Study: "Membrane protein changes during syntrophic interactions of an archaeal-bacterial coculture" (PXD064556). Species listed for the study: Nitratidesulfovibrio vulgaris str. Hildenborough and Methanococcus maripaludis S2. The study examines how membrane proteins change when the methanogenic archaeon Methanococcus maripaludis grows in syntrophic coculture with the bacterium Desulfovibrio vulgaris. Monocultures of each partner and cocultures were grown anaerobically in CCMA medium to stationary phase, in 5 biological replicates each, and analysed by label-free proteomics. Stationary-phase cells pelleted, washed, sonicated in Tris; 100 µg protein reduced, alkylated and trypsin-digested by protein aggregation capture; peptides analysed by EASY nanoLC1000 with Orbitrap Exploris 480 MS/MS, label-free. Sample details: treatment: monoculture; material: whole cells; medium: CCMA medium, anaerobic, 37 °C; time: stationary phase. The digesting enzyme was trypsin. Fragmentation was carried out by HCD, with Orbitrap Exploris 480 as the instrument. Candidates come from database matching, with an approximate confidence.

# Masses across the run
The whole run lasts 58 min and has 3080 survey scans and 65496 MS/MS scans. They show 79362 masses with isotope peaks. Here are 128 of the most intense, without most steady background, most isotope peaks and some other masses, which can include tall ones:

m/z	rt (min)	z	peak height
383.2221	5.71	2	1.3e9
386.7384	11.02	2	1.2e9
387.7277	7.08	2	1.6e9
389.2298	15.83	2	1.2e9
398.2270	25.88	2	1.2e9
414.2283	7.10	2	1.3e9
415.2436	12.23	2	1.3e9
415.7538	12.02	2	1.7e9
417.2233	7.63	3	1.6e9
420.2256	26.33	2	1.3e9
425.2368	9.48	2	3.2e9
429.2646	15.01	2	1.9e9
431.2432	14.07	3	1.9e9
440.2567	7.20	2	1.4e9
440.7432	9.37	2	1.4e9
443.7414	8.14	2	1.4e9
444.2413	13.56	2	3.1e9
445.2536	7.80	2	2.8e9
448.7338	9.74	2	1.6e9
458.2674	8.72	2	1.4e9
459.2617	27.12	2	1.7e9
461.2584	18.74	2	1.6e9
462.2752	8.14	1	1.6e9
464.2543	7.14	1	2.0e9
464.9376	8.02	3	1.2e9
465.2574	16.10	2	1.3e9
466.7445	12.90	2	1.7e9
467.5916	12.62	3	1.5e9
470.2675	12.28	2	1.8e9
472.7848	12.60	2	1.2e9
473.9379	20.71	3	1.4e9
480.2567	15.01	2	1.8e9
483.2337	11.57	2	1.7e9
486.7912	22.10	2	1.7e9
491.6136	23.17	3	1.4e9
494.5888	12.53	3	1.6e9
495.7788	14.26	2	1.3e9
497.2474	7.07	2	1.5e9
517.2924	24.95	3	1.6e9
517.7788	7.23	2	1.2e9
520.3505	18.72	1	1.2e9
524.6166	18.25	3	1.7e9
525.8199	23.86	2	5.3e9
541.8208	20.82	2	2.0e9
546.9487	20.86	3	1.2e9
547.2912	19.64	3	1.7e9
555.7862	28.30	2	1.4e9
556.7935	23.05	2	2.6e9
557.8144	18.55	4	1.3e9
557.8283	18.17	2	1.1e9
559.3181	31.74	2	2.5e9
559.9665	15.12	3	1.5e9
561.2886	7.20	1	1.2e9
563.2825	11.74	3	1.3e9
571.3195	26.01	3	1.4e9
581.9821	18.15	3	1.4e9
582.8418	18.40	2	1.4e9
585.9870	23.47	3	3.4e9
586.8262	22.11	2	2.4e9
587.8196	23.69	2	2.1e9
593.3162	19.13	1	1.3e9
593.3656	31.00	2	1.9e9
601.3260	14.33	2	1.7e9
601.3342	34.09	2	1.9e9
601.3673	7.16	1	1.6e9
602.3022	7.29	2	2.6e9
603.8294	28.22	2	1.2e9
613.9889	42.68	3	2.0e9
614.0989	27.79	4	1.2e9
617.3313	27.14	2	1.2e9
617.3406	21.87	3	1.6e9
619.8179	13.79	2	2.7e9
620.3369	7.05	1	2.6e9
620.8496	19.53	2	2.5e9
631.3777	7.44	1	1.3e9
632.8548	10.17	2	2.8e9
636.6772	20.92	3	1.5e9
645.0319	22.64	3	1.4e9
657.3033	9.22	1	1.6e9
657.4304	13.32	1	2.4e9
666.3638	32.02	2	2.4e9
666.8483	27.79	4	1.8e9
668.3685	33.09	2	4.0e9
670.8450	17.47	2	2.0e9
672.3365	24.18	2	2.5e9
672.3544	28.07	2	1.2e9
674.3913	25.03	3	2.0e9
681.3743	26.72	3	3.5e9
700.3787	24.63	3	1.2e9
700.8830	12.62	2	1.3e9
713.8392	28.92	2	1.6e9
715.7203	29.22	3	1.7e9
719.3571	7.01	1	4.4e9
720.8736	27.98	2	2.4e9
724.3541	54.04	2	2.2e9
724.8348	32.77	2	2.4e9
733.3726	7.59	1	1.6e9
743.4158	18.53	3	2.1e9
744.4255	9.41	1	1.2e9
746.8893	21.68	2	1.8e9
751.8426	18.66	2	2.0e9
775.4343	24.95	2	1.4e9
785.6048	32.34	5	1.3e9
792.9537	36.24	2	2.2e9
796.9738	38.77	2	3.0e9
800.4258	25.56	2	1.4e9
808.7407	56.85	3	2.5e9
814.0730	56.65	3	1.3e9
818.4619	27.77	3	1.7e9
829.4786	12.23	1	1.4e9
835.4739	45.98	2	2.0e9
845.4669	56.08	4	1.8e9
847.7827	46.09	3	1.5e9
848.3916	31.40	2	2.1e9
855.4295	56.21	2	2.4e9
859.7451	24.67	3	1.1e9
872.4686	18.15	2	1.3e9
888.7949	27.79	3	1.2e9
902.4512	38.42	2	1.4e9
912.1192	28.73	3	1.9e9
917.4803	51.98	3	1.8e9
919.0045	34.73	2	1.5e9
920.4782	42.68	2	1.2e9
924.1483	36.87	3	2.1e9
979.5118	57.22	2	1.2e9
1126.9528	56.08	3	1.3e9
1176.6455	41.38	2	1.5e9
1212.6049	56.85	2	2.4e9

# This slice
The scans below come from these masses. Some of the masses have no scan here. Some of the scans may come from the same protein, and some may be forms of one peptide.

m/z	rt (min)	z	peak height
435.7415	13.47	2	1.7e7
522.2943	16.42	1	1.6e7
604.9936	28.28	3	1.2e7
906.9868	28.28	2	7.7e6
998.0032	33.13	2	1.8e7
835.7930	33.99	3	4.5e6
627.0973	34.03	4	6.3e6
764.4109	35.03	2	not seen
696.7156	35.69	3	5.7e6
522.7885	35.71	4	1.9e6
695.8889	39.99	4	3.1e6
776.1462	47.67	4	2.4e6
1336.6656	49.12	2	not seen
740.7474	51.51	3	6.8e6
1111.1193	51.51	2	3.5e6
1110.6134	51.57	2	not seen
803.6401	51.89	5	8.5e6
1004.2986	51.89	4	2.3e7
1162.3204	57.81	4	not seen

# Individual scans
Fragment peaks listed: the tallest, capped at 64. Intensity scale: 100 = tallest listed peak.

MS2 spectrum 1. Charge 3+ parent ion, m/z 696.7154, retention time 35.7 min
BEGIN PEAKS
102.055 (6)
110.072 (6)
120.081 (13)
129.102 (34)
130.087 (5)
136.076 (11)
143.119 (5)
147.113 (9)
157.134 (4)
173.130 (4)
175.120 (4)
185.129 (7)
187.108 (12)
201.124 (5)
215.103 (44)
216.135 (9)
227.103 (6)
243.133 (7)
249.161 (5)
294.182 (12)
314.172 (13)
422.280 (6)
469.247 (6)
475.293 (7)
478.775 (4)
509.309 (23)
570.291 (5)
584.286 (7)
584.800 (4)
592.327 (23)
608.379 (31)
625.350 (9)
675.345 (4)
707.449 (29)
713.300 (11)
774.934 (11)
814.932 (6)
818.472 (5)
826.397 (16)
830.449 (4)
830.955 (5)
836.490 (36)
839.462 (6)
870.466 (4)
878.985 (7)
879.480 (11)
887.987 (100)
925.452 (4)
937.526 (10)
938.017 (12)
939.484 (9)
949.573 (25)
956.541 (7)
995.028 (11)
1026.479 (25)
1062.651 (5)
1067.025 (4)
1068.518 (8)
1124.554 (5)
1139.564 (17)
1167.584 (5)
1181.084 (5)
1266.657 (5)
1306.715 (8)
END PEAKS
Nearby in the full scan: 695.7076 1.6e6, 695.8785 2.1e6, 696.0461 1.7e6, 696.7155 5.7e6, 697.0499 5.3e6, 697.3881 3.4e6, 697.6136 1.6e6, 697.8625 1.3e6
Assignments:
  147.113 y1
  294.182 y2
  422.280 y3
  509.309 y4
  608.379 y5
  707.449 y6
  836.490 y7
  949.573 y8
  475.293 y8++
  1062.651 y9
  1306.715 y11
  774.934 y13++
  839.462 y14++
  887.987 y15++
  592.327 y15+++
  937.526 y16++
  625.350 y16+++
  995.028 y17++
  215.103 b2
  314.172 b3
  1026.479 b9
  1139.564 b10
  570.291 b10++
  129.102 y1-H2O
  130.087 y1-NH3
  818.472 y7-H2O
  830.449 y14-H2O++
  830.955 y14-NH3++
  878.985 y15-H2O++
  879.480 y15-NH3++
  187.108 a2
  216.135 int(SK)
  227.103 int(PE)
  243.133 int(EI)
  102.055 imm E
  120.081 imm F
Putative IDs:
1. VDVPENKDEILEVVSKFK	99%
Protein: DNA-directed RNA polymerase subunit Rpo4 (rpoF, Q6M126)

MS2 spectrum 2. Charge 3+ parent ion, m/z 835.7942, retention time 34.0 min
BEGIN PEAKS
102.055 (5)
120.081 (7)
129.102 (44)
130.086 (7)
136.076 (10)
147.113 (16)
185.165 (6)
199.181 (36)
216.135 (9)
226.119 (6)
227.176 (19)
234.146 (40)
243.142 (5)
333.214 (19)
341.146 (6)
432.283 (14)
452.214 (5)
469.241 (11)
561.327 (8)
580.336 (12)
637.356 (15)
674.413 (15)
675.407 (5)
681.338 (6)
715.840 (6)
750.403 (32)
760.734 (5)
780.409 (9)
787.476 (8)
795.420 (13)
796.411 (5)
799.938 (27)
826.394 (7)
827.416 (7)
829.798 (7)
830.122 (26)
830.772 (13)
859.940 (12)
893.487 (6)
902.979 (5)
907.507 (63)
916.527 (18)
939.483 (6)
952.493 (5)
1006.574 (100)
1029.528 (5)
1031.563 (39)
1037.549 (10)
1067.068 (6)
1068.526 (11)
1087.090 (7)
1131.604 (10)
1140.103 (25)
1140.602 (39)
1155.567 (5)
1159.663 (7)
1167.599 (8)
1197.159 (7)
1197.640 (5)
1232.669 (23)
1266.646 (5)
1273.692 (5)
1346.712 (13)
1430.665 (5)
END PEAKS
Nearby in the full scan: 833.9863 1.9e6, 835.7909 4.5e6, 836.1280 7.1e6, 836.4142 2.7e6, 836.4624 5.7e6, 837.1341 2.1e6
Assignments:
  147.113 y1
  234.146 y2
  333.214 y3
  432.283 y4
  561.327 y5
  674.413 y6
  916.527 y8
  1031.563 y9
  1159.663 y10
  580.336 y10++
  1273.692 y11
  637.356 y11++
  750.403 y13++
  799.938 y14++
  1140.103 y19++
  227.176 b2
  907.507 b7
  1006.574 b8
  1232.669 b10
  1346.712 b11
  795.420 b13++
  859.940 b14++
  1037.549 b17++
  1087.090 b18++
  129.102 y1-H2O
  130.086 y1-NH3
  216.135 y2-H2O
  675.407 b5-H2O
  199.181 a2
  829.798 precursor-H2O+++
  830.122 precursor-NH3+++
  341.146 int(PEN)
  469.241 int(PENK)
  102.055 imm E
  120.081 imm F
  136.076 imm Y
  1140.602 y19++ 13C
Putative IDs:
1. IIFYRVDVPENKDEILEVVSK	99%
Protein: DNA-directed RNA polymerase subunit Rpo4 (rpoF, Q6M126)

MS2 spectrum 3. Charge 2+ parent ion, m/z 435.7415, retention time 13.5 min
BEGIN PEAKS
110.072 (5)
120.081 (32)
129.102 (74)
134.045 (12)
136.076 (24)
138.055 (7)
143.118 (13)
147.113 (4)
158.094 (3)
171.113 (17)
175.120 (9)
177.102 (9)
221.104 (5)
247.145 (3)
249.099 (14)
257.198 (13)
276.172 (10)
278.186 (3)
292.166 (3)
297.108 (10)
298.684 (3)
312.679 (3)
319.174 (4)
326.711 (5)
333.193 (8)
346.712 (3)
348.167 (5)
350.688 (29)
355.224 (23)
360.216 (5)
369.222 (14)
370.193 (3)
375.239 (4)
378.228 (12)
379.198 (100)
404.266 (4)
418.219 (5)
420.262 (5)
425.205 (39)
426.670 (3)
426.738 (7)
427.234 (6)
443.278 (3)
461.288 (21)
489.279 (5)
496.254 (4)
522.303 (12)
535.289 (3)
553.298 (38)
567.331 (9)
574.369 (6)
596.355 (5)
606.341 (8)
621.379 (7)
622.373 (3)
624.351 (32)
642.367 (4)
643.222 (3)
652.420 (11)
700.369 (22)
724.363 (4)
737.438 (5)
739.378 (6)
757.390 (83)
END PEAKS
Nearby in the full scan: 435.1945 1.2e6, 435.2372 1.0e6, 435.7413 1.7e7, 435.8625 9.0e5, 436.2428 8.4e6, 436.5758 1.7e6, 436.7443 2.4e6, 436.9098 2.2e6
Assignments:
  134.045 y1
  297.108 y2
  425.205 y3
  553.298 y4
  700.369 y5
  350.688 y5++
  757.390 y6
  379.198 y6++
  171.113 b2
  574.369 b5
  737.438 b6
  369.222 b6++
  535.289 y4-H2O
  739.378 y6-H2O
  370.193 y6-H2O++
  360.216 b6-H2O++
  143.118 a2
  426.738 precursor-H2O++
  257.198 int(KK)
  276.172 int(FK)
  292.166 int(KY)
  333.193 int(GFK)
  404.266 int(FKK)
  420.262 int(KKY)
  461.288 int(GFKK)
  567.331 int(FKKY)
  120.081 imm F
  136.076 imm Y
Putative IDs:
1. LGFKKYD	99%
Protein: Small ribosomal subunit protein uS14 (rps14, Q6LXD9)

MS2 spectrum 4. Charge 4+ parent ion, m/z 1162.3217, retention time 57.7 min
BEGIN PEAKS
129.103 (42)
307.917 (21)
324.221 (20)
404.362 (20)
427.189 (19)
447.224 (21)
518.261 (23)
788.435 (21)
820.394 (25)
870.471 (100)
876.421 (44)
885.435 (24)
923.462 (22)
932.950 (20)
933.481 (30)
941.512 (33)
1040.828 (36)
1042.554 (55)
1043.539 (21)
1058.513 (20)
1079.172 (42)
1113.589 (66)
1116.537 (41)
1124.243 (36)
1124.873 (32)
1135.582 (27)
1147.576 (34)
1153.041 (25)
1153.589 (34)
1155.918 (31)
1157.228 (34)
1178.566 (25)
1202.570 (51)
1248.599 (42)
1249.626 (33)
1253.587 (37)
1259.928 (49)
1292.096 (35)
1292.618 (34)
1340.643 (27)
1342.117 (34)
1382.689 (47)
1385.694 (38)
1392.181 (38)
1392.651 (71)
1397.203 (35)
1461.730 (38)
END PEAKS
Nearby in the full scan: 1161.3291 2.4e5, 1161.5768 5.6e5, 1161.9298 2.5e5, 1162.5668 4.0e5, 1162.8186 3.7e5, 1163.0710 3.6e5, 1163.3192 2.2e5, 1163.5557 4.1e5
Assignments: nothing assigned
Putative IDs: no reliable match

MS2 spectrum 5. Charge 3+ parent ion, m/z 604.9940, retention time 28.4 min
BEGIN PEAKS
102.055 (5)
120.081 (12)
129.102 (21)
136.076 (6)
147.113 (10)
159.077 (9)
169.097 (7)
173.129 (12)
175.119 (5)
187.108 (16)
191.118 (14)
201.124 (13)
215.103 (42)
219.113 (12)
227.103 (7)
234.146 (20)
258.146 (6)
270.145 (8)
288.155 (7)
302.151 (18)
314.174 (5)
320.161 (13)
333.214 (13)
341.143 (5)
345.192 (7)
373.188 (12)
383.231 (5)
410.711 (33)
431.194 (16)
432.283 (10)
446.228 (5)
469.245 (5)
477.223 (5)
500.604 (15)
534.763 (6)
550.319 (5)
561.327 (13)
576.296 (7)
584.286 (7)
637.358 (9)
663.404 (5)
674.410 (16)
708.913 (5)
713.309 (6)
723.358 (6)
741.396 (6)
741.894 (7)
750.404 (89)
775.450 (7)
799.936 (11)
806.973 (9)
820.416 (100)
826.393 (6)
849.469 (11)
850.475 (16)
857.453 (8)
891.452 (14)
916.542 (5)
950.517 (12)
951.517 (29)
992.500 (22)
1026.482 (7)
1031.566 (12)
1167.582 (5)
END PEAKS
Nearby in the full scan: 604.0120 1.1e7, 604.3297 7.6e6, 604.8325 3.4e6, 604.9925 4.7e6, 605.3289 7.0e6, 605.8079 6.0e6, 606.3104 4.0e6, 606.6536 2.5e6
Relative to scan 1, the neutral mass is about 275.16 Da lighter. Shared peaks include scan 1's b2, b3, b9 and y1. Shifted by that mass: scan 1's y4 to 234.146 (y2 here), y5 to 333.214 (y3 here), y6 to 432.283 (y4 here), y7 to 561.327 (y5 here), y8 to 674.410 (y6 here).
Assignments:
  147.113 y1
  234.146 y2
  333.214 y3
  432.283 y4
  561.327 y5
  674.410 y6
  916.542 y8
  1031.566 y9
  637.358 y11++
  750.404 y13++
  500.604 y13+++
  799.936 y14++
  857.453 y15++
  215.103 b2
  314.174 b3
  1026.482 b9
  129.102 y1-H2O
  741.396 y13-H2O++
  741.894 y13-NH3++
  187.108 a2
  469.245 int(PENK)
  713.309 int(PENKDE)
  102.055 imm E
Putative IDs:
1. VDVPENKDEILEVVSK	99%
Protein: DNA-directed RNA polymerase subunit Rpo4 (rpoF, Q6M126)

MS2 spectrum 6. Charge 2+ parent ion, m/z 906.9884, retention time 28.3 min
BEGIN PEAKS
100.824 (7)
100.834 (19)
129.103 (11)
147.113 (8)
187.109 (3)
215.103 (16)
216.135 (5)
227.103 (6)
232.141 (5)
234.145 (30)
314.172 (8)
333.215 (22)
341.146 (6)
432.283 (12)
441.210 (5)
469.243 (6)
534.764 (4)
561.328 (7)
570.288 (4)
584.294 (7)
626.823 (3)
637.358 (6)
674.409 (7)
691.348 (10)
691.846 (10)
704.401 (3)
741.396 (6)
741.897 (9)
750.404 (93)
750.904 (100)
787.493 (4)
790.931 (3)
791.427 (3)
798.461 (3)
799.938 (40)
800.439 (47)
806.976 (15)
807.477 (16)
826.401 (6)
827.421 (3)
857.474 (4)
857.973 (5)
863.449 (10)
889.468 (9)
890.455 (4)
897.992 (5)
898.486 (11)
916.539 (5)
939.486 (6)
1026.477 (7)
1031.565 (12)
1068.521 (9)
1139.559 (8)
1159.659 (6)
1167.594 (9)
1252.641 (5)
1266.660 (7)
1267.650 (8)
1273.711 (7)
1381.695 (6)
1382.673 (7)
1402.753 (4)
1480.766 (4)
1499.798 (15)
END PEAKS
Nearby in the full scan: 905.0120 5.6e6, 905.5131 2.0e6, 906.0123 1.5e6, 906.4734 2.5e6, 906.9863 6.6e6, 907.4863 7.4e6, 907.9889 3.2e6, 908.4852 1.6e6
The same neutral mass as scan 5, in a different charge state and at about the same time. Shared peaks include that scan's y4, y5, y6, y8, y9, y11++, y13++ and y14++.
Assignments:
  147.113 y1
  234.145 y2
  333.215 y3
  432.283 y4
  561.328 y5
  674.409 y6
  787.493 y7
  916.539 y8
  1031.565 y9
  1159.659 y10
  1273.711 y11
  637.358 y11++
  1402.753 y12
  1499.798 y13
  750.404 y13++
  799.938 y14++
  215.103 b2
  314.172 b3
  1026.477 b9
  1139.559 b10
  570.288 b10++
  1252.641 b11
  626.823 b11++
  1381.695 b12
  691.348 b12++
  1480.766 b13
  129.103 y1-H2O
  216.135 y2-H2O
  741.396 y13-H2O++
  741.897 y13-NH3++
  790.931 y14-H2O++
  791.427 y14-NH3++
  187.109 a2
  227.103 int(PE)
  341.146 int(PEN)
  469.243 int(PENK)
  691.846 b12++ 13C
  750.904 y13++ 13C
  800.439 y14++ 13C
Putative IDs:
1. VDVPENKDEILEVVSK	99%
Protein: DNA-directed RNA polymerase subunit Rpo4 (rpoF, Q6M126)

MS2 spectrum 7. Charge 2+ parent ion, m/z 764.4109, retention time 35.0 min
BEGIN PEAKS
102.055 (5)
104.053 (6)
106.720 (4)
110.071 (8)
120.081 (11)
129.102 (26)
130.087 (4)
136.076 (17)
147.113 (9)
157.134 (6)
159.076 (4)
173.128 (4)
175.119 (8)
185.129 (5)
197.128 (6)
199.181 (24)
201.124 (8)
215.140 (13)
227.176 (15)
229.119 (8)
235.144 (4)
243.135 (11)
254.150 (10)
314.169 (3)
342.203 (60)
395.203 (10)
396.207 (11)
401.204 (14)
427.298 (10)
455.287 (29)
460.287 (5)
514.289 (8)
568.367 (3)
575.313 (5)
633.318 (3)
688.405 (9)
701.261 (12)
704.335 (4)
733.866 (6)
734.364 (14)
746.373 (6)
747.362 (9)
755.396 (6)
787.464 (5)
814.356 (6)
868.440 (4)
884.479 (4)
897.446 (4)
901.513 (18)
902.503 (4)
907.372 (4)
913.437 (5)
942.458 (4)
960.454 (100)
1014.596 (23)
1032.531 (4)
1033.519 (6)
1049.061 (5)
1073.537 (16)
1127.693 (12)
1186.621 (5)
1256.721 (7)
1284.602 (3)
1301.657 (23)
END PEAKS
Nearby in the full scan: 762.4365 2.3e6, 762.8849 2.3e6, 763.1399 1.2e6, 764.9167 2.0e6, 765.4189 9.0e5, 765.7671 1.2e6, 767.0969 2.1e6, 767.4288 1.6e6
Assignments:
  147.113 y1
  633.318 y5
  734.364 y6
  960.454 y8
  1073.537 y9
  1186.621 y10
  1301.657 y11
  227.176 b2
  342.203 b3
  455.287 b4
  568.367 b5
  129.102 y1-H2O
  130.087 y1-NH3
  199.181 a2
  201.124 int(ID-CO)
  229.119 int(ID)
  701.261 int(PETEED)
  102.055 imm E
Putative IDs:
1. IIDLLPETEEDLK	99%
Protein: DNA-directed RNA polymerase subunit Rpo4 (rpoF, Q6M126)
Another precursor seems to contribute: ASLEILNVLDNAKK [z=2] - b2 159.076, b4 401.204, y4 460.287, b5 514.289, y5 575.313, y6 688.405, y7 787.464, y8 901.513, y9 1014.596, y11 1256.721

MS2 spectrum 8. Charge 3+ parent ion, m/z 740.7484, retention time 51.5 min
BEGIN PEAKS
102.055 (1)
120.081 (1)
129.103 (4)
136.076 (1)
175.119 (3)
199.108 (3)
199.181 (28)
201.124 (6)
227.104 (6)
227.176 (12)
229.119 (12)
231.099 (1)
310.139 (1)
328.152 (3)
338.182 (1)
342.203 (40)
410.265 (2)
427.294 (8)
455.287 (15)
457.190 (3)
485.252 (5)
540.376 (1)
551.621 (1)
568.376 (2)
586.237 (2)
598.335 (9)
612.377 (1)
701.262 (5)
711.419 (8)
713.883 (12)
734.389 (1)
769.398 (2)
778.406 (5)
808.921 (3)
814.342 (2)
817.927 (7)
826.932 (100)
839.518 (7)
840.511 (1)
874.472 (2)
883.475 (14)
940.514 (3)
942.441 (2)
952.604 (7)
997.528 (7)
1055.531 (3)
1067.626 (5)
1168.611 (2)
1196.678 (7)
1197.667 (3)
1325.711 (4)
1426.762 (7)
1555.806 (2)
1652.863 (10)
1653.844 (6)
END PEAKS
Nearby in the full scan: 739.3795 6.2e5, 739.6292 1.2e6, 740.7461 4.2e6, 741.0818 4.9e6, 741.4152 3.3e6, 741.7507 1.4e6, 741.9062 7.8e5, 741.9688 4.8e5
Relative to scan 7, this peptide measures about 692.42 Da heavier. Recurring here: that scan's b2, b3, b4 and b5. Shifted by that mass: that scan's y1 to 839.518 (y6 here), y5 to 1325.711 (y10 here), y6 to 1426.762 (y11 here), y8 to 1652.863 (y13 here).
Assignments:
  175.119 y1
  338.182 y2
  485.252 y3
  598.335 y4
  711.419 y5
  839.518 y6
  952.604 y7
  1067.626 y8
  1196.678 y9
  1325.711 y10
  1426.762 y11
  713.883 y11++
  1555.806 y12
  778.406 y12++
  1652.863 y13
  826.932 y13++
  883.475 y14++
  997.528 y16++
  227.176 b2
  342.203 b3
  455.287 b4
  568.376 b5
  769.398 y12-H2O++
  817.927 y13-H2O++
  874.472 y14-H2O++
  199.181 a2
  427.294 a4
  540.376 a5
  199.108 int(PE-CO)
  201.124 int(ID-CO)
  227.104 int(PE)
  229.119 int(ID)
  231.099 int(ET)
  310.139 int(PET-H2O)
  328.152 int(PET)
  586.237 int(PETEE)
  701.262 int(PETEED)
  102.055 imm E
  120.081 imm F
  136.076 imm Y
Putative IDs:
1. IIDLLPETEEDLKIIFYR	99%
Protein: DNA-directed RNA polymerase subunit Rpo4 (rpoF, Q6M126)

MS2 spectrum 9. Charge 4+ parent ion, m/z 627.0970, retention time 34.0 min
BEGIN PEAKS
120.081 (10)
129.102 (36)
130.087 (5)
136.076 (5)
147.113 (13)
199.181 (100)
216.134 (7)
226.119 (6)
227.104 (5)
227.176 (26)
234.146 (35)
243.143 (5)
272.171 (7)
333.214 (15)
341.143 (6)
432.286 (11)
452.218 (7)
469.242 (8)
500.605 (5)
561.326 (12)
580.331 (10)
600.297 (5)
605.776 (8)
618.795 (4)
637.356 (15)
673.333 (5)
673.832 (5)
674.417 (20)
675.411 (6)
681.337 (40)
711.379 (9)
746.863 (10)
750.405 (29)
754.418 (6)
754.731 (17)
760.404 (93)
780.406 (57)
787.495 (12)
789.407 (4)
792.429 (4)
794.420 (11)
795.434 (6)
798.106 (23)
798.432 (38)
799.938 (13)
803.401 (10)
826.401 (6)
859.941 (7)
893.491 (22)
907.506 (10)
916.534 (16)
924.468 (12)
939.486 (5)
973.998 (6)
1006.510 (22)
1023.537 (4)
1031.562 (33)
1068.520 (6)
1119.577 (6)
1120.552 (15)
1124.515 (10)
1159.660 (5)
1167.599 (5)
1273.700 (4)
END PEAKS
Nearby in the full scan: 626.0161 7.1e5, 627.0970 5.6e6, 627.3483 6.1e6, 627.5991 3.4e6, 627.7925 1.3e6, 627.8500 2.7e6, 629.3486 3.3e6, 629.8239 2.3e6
Same neutral mass as scan 2, in a different charge state and at about the same time. Recurring here: that scan's y8, y9, y10, y10++, y11, y11++, y13++ and y14++.
Assignments:
  147.113 y1
  234.146 y2
  333.214 y3
  432.286 y4
  561.326 y5
  674.417 y6
  787.495 y7
  916.534 y8
  1031.562 y9
  1159.660 y10
  580.331 y10++
  1273.700 y11
  637.356 y11++
  750.405 y13++
  500.605 y13+++
  799.938 y14++
  711.379 y18+++
  760.404 y19+++
  798.106 y20+++
  227.176 b2
  907.506 b7
  859.941 b14++
  129.102 y1-H2O
  130.087 y1-NH3
  216.134 y2-H2O
  199.181 a2
  227.104 int(PE)
  469.242 int(PENK)
  120.081 imm F
  136.076 imm Y
Putative IDs:
1. IIFYRVDVPENKDEILEVVSK	99%
Protein: DNA-directed RNA polymerase subunit Rpo4 (rpoF, Q6M126)

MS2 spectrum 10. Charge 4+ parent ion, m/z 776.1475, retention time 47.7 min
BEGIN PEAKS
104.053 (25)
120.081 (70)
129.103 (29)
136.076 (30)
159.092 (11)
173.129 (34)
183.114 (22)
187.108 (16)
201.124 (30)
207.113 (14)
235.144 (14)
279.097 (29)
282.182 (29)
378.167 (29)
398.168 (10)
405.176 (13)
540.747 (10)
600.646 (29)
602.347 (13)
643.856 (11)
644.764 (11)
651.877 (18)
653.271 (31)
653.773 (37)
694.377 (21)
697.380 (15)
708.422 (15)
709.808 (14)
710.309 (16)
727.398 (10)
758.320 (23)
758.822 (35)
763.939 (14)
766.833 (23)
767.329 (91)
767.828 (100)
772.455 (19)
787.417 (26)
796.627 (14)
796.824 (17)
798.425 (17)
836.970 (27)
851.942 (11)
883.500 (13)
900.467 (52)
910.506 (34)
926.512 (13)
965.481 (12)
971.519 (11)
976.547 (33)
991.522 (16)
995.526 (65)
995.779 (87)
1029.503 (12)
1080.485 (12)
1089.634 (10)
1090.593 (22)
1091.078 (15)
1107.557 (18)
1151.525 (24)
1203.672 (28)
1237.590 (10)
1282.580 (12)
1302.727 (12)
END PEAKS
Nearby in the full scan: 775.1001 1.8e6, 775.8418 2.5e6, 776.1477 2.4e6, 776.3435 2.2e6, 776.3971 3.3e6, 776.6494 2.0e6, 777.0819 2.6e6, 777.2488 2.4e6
Assignments:
  976.547 y9
  1089.634 y10
  1203.672 y11
  602.347 y11++
  651.877 y12++
  708.422 y13++
  772.455 y14++
  836.970 y15++
  910.506 y16++
  1080.485 b10
  540.747 b10++
  1151.525 b11
  1282.580 b12
  129.103 y1-H2O
  763.939 y14-NH3++
  207.113 a2
  405.176 int(FEQ)
  104.053 imm M
  120.081 imm F
Putative IDs:
1. FSTISKDDADAMFEQLVNLGLTEKMAVK	90%
Protein: DNA-directed RNA polymerase subunit Rpo4 (rpoF, Q6M126)

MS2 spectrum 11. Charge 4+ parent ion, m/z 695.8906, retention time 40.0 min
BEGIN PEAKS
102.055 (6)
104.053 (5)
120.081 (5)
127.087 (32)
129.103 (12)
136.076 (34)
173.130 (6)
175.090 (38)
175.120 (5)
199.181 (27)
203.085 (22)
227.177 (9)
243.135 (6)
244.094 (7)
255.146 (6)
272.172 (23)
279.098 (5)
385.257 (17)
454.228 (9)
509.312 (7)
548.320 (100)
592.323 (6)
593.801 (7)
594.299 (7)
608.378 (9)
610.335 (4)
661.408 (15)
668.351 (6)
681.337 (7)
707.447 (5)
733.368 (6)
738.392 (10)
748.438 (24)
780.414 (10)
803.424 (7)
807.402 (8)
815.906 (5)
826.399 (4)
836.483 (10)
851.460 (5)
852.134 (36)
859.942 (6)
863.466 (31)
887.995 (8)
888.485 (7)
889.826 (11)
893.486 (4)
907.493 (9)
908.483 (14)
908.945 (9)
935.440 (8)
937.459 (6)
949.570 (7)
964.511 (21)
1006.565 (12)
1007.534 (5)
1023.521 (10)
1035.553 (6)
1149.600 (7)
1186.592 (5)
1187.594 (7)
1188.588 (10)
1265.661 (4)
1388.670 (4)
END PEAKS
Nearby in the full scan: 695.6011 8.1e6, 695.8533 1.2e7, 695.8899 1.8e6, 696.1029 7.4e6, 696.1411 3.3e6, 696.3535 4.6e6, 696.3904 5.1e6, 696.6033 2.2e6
Relative to scan 2, this peptide measures about 275.17 Da heavier. Recurring here: that scan's b2, b7, b8 and b14++. Shifted by that mass: scan 2's y2 to 509.312 (y4 here), y3 to 608.378 (y5 here), y4 to 707.447 (y6 here), y5 to 836.483 (y7 here), y6 to 949.570 (y8 here).
Assignments:
  509.312 y4
  608.378 y5
  707.447 y6
  836.483 y7
  949.570 y8
  887.995 y15++
  592.323 y15+++
  852.134 y21+++
  889.826 y22+++
  227.177 b2
  907.493 b7
  1006.565 b8
  859.942 b14++
  129.103 y1-H2O
  1035.553 y18-H2O++
  964.511 b16-NH3++
  199.181 a2
  102.055 imm E
  120.081 imm F
  136.076 imm Y
Putative IDs:
1. IIFYRVDVPENKDEILEVVSKFK	90%
Protein: DNA-directed RNA polymerase subunit Rpo4 (rpoF, Q6M126)
Another precursor seems to contribute: AMYDGIQRPLNEIENATDSIYIPR [z=4] - y1 175.120, b2 203.085, y2 272.172, y3 385.257, y4 548.320, y5 661.408, y6 748.438, y7 863.466, b8 935.440, b12 1388.670

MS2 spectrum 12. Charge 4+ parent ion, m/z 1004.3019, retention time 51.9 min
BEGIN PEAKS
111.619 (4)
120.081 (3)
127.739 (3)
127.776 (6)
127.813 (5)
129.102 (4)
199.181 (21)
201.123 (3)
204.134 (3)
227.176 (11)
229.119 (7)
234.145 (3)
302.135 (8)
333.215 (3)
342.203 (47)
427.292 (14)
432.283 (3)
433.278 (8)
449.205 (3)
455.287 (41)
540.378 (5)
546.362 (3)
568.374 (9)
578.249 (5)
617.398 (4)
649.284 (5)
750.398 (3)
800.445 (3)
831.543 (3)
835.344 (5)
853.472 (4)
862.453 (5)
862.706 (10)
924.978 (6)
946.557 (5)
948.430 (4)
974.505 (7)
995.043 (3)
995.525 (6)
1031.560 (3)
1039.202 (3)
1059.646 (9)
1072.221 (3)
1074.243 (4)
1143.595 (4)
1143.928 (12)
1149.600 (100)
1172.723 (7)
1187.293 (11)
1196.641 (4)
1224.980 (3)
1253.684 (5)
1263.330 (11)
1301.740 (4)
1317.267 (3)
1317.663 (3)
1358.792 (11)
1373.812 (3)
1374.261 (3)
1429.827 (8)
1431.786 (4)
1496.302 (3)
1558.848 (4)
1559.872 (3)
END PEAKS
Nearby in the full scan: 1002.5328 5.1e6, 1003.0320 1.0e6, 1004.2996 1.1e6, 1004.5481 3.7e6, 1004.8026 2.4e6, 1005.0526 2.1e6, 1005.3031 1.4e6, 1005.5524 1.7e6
Against scan 2, this peptide measures about 1508.82 Da heavier. Recurring here: scan 2's b2, y2, y3, y4, y9 and y13++.
Assignments:
  234.145 y2
  333.215 y3
  432.283 y4
  1031.560 y9
  750.398 y13++
  1196.641 y20++
  1074.243 y27+++
  1149.600 y29+++
  1187.293 y30+++
  1224.980 y31+++
  1263.330 y32+++
  227.176 b2
  342.203 b3
  455.287 b4
  568.374 b5
  129.102 y1-H2O
  199.181 a2
  427.292 a4
  540.378 a5
  201.123 int(ID-CO)
  229.119 int(ID)
  120.081 imm F
Putative IDs:
1. IIDLLPETEEDLKIIFYRVDVPENKDEILEVVSK	90%
Protein: DNA-directed RNA polymerase subunit Rpo4 (rpoF, Q6M126)

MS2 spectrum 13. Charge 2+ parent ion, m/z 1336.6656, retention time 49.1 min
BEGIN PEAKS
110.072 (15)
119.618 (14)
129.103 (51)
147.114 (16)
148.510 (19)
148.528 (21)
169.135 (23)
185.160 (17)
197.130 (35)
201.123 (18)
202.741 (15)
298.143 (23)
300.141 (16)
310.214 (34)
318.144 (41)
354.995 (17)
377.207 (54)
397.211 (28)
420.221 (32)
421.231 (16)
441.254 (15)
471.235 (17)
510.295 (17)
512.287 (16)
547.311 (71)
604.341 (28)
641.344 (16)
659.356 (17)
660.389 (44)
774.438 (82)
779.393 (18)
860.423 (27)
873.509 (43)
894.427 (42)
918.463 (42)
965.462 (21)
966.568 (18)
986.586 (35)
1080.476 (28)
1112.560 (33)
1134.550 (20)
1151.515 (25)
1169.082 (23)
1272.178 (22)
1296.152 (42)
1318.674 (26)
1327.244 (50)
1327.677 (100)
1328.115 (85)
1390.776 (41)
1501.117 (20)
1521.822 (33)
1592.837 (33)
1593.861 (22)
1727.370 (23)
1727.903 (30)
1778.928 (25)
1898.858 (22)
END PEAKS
Against scan 10, the neutral mass is about 429.24 Da lighter. The peaks in common include scan 10's b10 and b11. Shifted by that mass: scan 10's y9 to 547.311 (y5 here), y10 to 660.389 (y6 here), y11 to 774.438 (y7 here).
Assignments:
  147.114 y1
  377.207 y3
  547.311 y5
  660.389 y6
  774.438 y7
  873.509 y8
  986.586 y9
  1390.776 y12
  1521.822 y13
  1592.837 y14
  1778.928 y16
  1112.560 y20++
  1169.082 y21++
  779.393 b7
  894.427 b8
  965.462 b9
  1080.476 b10
  1151.515 b11
  1898.858 b17
  129.103 y1-H2O
  318.144 b3-H2O
  1327.677 precursor-H2O++
  201.123 int(IS)
Putative IDs:
1. FSTISKDDADAMFEQLVNLGLTEK	99%
Protein: DNA-directed RNA polymerase subunit Rpo4 (rpoF, Q6M126)

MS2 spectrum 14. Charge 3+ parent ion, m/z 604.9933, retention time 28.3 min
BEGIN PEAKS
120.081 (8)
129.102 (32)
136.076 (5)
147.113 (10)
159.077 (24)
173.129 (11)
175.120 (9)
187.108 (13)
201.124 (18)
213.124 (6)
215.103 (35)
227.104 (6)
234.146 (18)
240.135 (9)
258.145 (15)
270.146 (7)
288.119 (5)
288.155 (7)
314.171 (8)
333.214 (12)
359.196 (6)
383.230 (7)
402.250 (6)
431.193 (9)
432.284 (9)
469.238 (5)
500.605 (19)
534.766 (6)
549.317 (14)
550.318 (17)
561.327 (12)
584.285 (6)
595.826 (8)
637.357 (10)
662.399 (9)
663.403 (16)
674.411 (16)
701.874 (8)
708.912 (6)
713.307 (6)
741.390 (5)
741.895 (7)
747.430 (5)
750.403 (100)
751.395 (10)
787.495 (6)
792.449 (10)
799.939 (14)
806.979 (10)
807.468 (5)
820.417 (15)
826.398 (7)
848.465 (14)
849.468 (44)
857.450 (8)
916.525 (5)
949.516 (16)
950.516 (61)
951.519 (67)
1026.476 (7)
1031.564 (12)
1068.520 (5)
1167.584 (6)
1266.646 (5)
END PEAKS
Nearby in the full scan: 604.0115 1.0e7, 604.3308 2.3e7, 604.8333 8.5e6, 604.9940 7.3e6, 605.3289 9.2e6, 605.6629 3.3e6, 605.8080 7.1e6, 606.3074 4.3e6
The same precursor as scan 5 and at about the same time. The peaks in common include scan 5's y5, y6, y9, y11++, y13++, y13+++, y14++ and y15++.
Assignments:
  147.113 y1
  234.146 y2
  333.214 y3
  432.284 y4
  561.327 y5
  674.411 y6
  787.495 y7
  1031.564 y9
  637.357 y11++
  701.874 y12++
  750.403 y13++
  500.605 y13+++
  799.939 y14++
  857.450 y15++
  215.103 b2
  314.171 b3
  1026.476 b9
  129.102 y1-H2O
  741.895 y13-NH3++
  187.108 a2
Putative IDs:
1. VDVPENKDEILEVVSK	99%
Protein: DNA-directed RNA polymerase subunit Rpo4 (rpoF, Q6M126)
Another precursor seems to contribute: TGVTGEIFQVR [z=2] - b2 159.077, y1 175.120, b3 258.145, b4 359.196, y3 402.250, y4 549.317, y5 662.399, y7 848.465, y8 949.516

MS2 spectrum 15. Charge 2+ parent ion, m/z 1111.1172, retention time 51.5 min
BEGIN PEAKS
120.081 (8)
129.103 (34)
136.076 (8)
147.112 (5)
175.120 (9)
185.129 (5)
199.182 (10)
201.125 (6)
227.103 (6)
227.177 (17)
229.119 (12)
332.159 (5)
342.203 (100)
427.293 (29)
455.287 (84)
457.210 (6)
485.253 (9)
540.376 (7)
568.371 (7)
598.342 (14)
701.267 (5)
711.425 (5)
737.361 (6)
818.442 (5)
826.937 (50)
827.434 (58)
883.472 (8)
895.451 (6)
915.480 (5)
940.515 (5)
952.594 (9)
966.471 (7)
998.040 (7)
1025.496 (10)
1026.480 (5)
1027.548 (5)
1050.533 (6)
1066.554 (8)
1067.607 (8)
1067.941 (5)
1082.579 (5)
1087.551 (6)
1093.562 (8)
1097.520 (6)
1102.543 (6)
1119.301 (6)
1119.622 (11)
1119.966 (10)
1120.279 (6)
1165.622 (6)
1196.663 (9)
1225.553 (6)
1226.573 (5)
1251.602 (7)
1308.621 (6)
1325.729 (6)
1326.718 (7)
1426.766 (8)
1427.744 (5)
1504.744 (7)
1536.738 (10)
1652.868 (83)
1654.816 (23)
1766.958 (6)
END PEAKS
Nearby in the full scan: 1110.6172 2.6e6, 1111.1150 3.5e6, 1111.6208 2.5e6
Assignments:
  175.120 y1
  485.253 y3
  598.342 y4
  711.425 y5
  952.594 y7
  1067.607 y8
  1196.663 y9
  1325.729 y10
  1426.766 y11
  1652.868 y13
  826.937 y13++
  883.472 y14++
  227.177 b2
  342.203 b3
  455.287 b4
  568.371 b5
  199.182 a2
  427.293 a4
  540.376 a5
  201.125 int(ID-CO)
  227.103 int(PE)
  229.119 int(ID)
  701.267 int(PETEED)
  120.081 imm F
  136.076 imm Y
  827.434 y13++ 13C
Putative IDs:
1. IIDLLPETEEDLKIIFYR with an M+1 precursor	99%
Protein: DNA-directed RNA polymerase subunit Rpo4 (rpoF, Q6M126)

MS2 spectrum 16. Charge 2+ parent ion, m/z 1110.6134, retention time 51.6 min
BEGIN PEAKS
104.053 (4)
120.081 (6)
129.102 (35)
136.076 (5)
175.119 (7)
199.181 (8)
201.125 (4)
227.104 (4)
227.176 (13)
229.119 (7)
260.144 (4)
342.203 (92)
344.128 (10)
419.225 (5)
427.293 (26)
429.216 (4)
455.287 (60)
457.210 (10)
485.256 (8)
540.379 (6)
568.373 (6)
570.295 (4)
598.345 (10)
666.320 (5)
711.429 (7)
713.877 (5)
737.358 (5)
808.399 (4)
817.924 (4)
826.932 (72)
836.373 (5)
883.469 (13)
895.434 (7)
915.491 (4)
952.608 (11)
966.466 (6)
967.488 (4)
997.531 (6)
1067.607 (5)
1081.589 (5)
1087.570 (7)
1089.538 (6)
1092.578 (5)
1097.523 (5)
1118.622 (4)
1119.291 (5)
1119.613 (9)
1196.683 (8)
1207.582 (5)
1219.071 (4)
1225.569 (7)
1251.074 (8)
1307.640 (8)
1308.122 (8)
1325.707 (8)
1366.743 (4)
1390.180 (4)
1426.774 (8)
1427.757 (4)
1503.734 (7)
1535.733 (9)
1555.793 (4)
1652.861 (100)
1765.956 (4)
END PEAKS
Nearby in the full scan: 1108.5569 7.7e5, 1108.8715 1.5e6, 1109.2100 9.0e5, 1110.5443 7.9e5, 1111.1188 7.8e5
The same neutral mass as scan 8, in a different charge state and at about the same time. Shared peaks include scan 8's y10, y11, y11++, y12, y13, y13++, y14++ and y16++.
Assignments:
  175.119 y1
  485.256 y3
  598.345 y4
  711.429 y5
  952.608 y7
  1067.607 y8
  1196.683 y9
  1325.707 y10
  1426.774 y11
  713.877 y11++
  1555.793 y12
  1652.861 y13
  826.932 y13++
  1765.956 y14
  883.469 y14++
  997.531 y16++
  227.176 b2
  342.203 b3
  455.287 b4
  568.373 b5
  817.924 y13-H2O++
  199.181 a2
  427.293 a4
  540.379 a5
  201.125 int(ID-CO)
  227.104 int(PE)
  229.119 int(ID)
  120.081 imm F
  136.076 imm Y
Putative IDs:
1. IIDLLPETEEDLKIIFYR	99%
Protein: DNA-directed RNA polymerase subunit Rpo4 (rpoF, Q6M126)

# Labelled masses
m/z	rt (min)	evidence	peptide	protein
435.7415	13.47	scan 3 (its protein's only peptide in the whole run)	LGFKKYD	rps14 (rests on one peptide)
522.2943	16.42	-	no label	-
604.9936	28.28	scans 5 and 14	VDVPENKDEILEVVSK	rpoF
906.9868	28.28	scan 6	VDVPENKDEILEVVSK	rpoF
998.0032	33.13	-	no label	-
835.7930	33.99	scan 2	IIFYRVDVPENKDEILEVVSK	rpoF
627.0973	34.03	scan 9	IIFYRVDVPENKDEILEVVSK	rpoF
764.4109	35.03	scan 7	IIDLLPETEEDLK	rpoF
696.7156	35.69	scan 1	VDVPENKDEILEVVSKFK	rpoF
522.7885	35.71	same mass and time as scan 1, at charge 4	VDVPENKDEILEVVSKFK	rpoF
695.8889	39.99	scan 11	IIFYRVDVPENKDEILEVVSKFK	rpoF
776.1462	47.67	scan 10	FSTISKDDADAMFEQLVNLGLTEKMAVK	rpoF
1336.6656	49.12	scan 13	FSTISKDDADAMFEQLVNLGLTEK	rpoF
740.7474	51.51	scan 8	IIDLLPETEEDLKIIFYR	rpoF
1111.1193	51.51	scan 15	IIDLLPETEEDLKIIFYR with an M+1 precursor	rpoF
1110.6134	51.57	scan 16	IIDLLPETEEDLKIIFYR	rpoF
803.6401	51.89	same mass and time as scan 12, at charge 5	IIDLLPETEEDLKIIFYRVDVPENKDEILEVVSK	rpoF
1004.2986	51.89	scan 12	IIDLLPETEEDLKIIFYRVDVPENKDEILEVVSK	rpoF
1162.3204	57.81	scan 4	no label	-

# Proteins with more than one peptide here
- Scans 1, 2, 5, 6, 7, 8, 9, 10, 11, 12, 13, 14, 15 and 16: 9 peptides of DNA-directed RNA polymerase subunit Rpo4 (rpoF, Q6M126). These scans cover residues 44-107 of its 107 residues.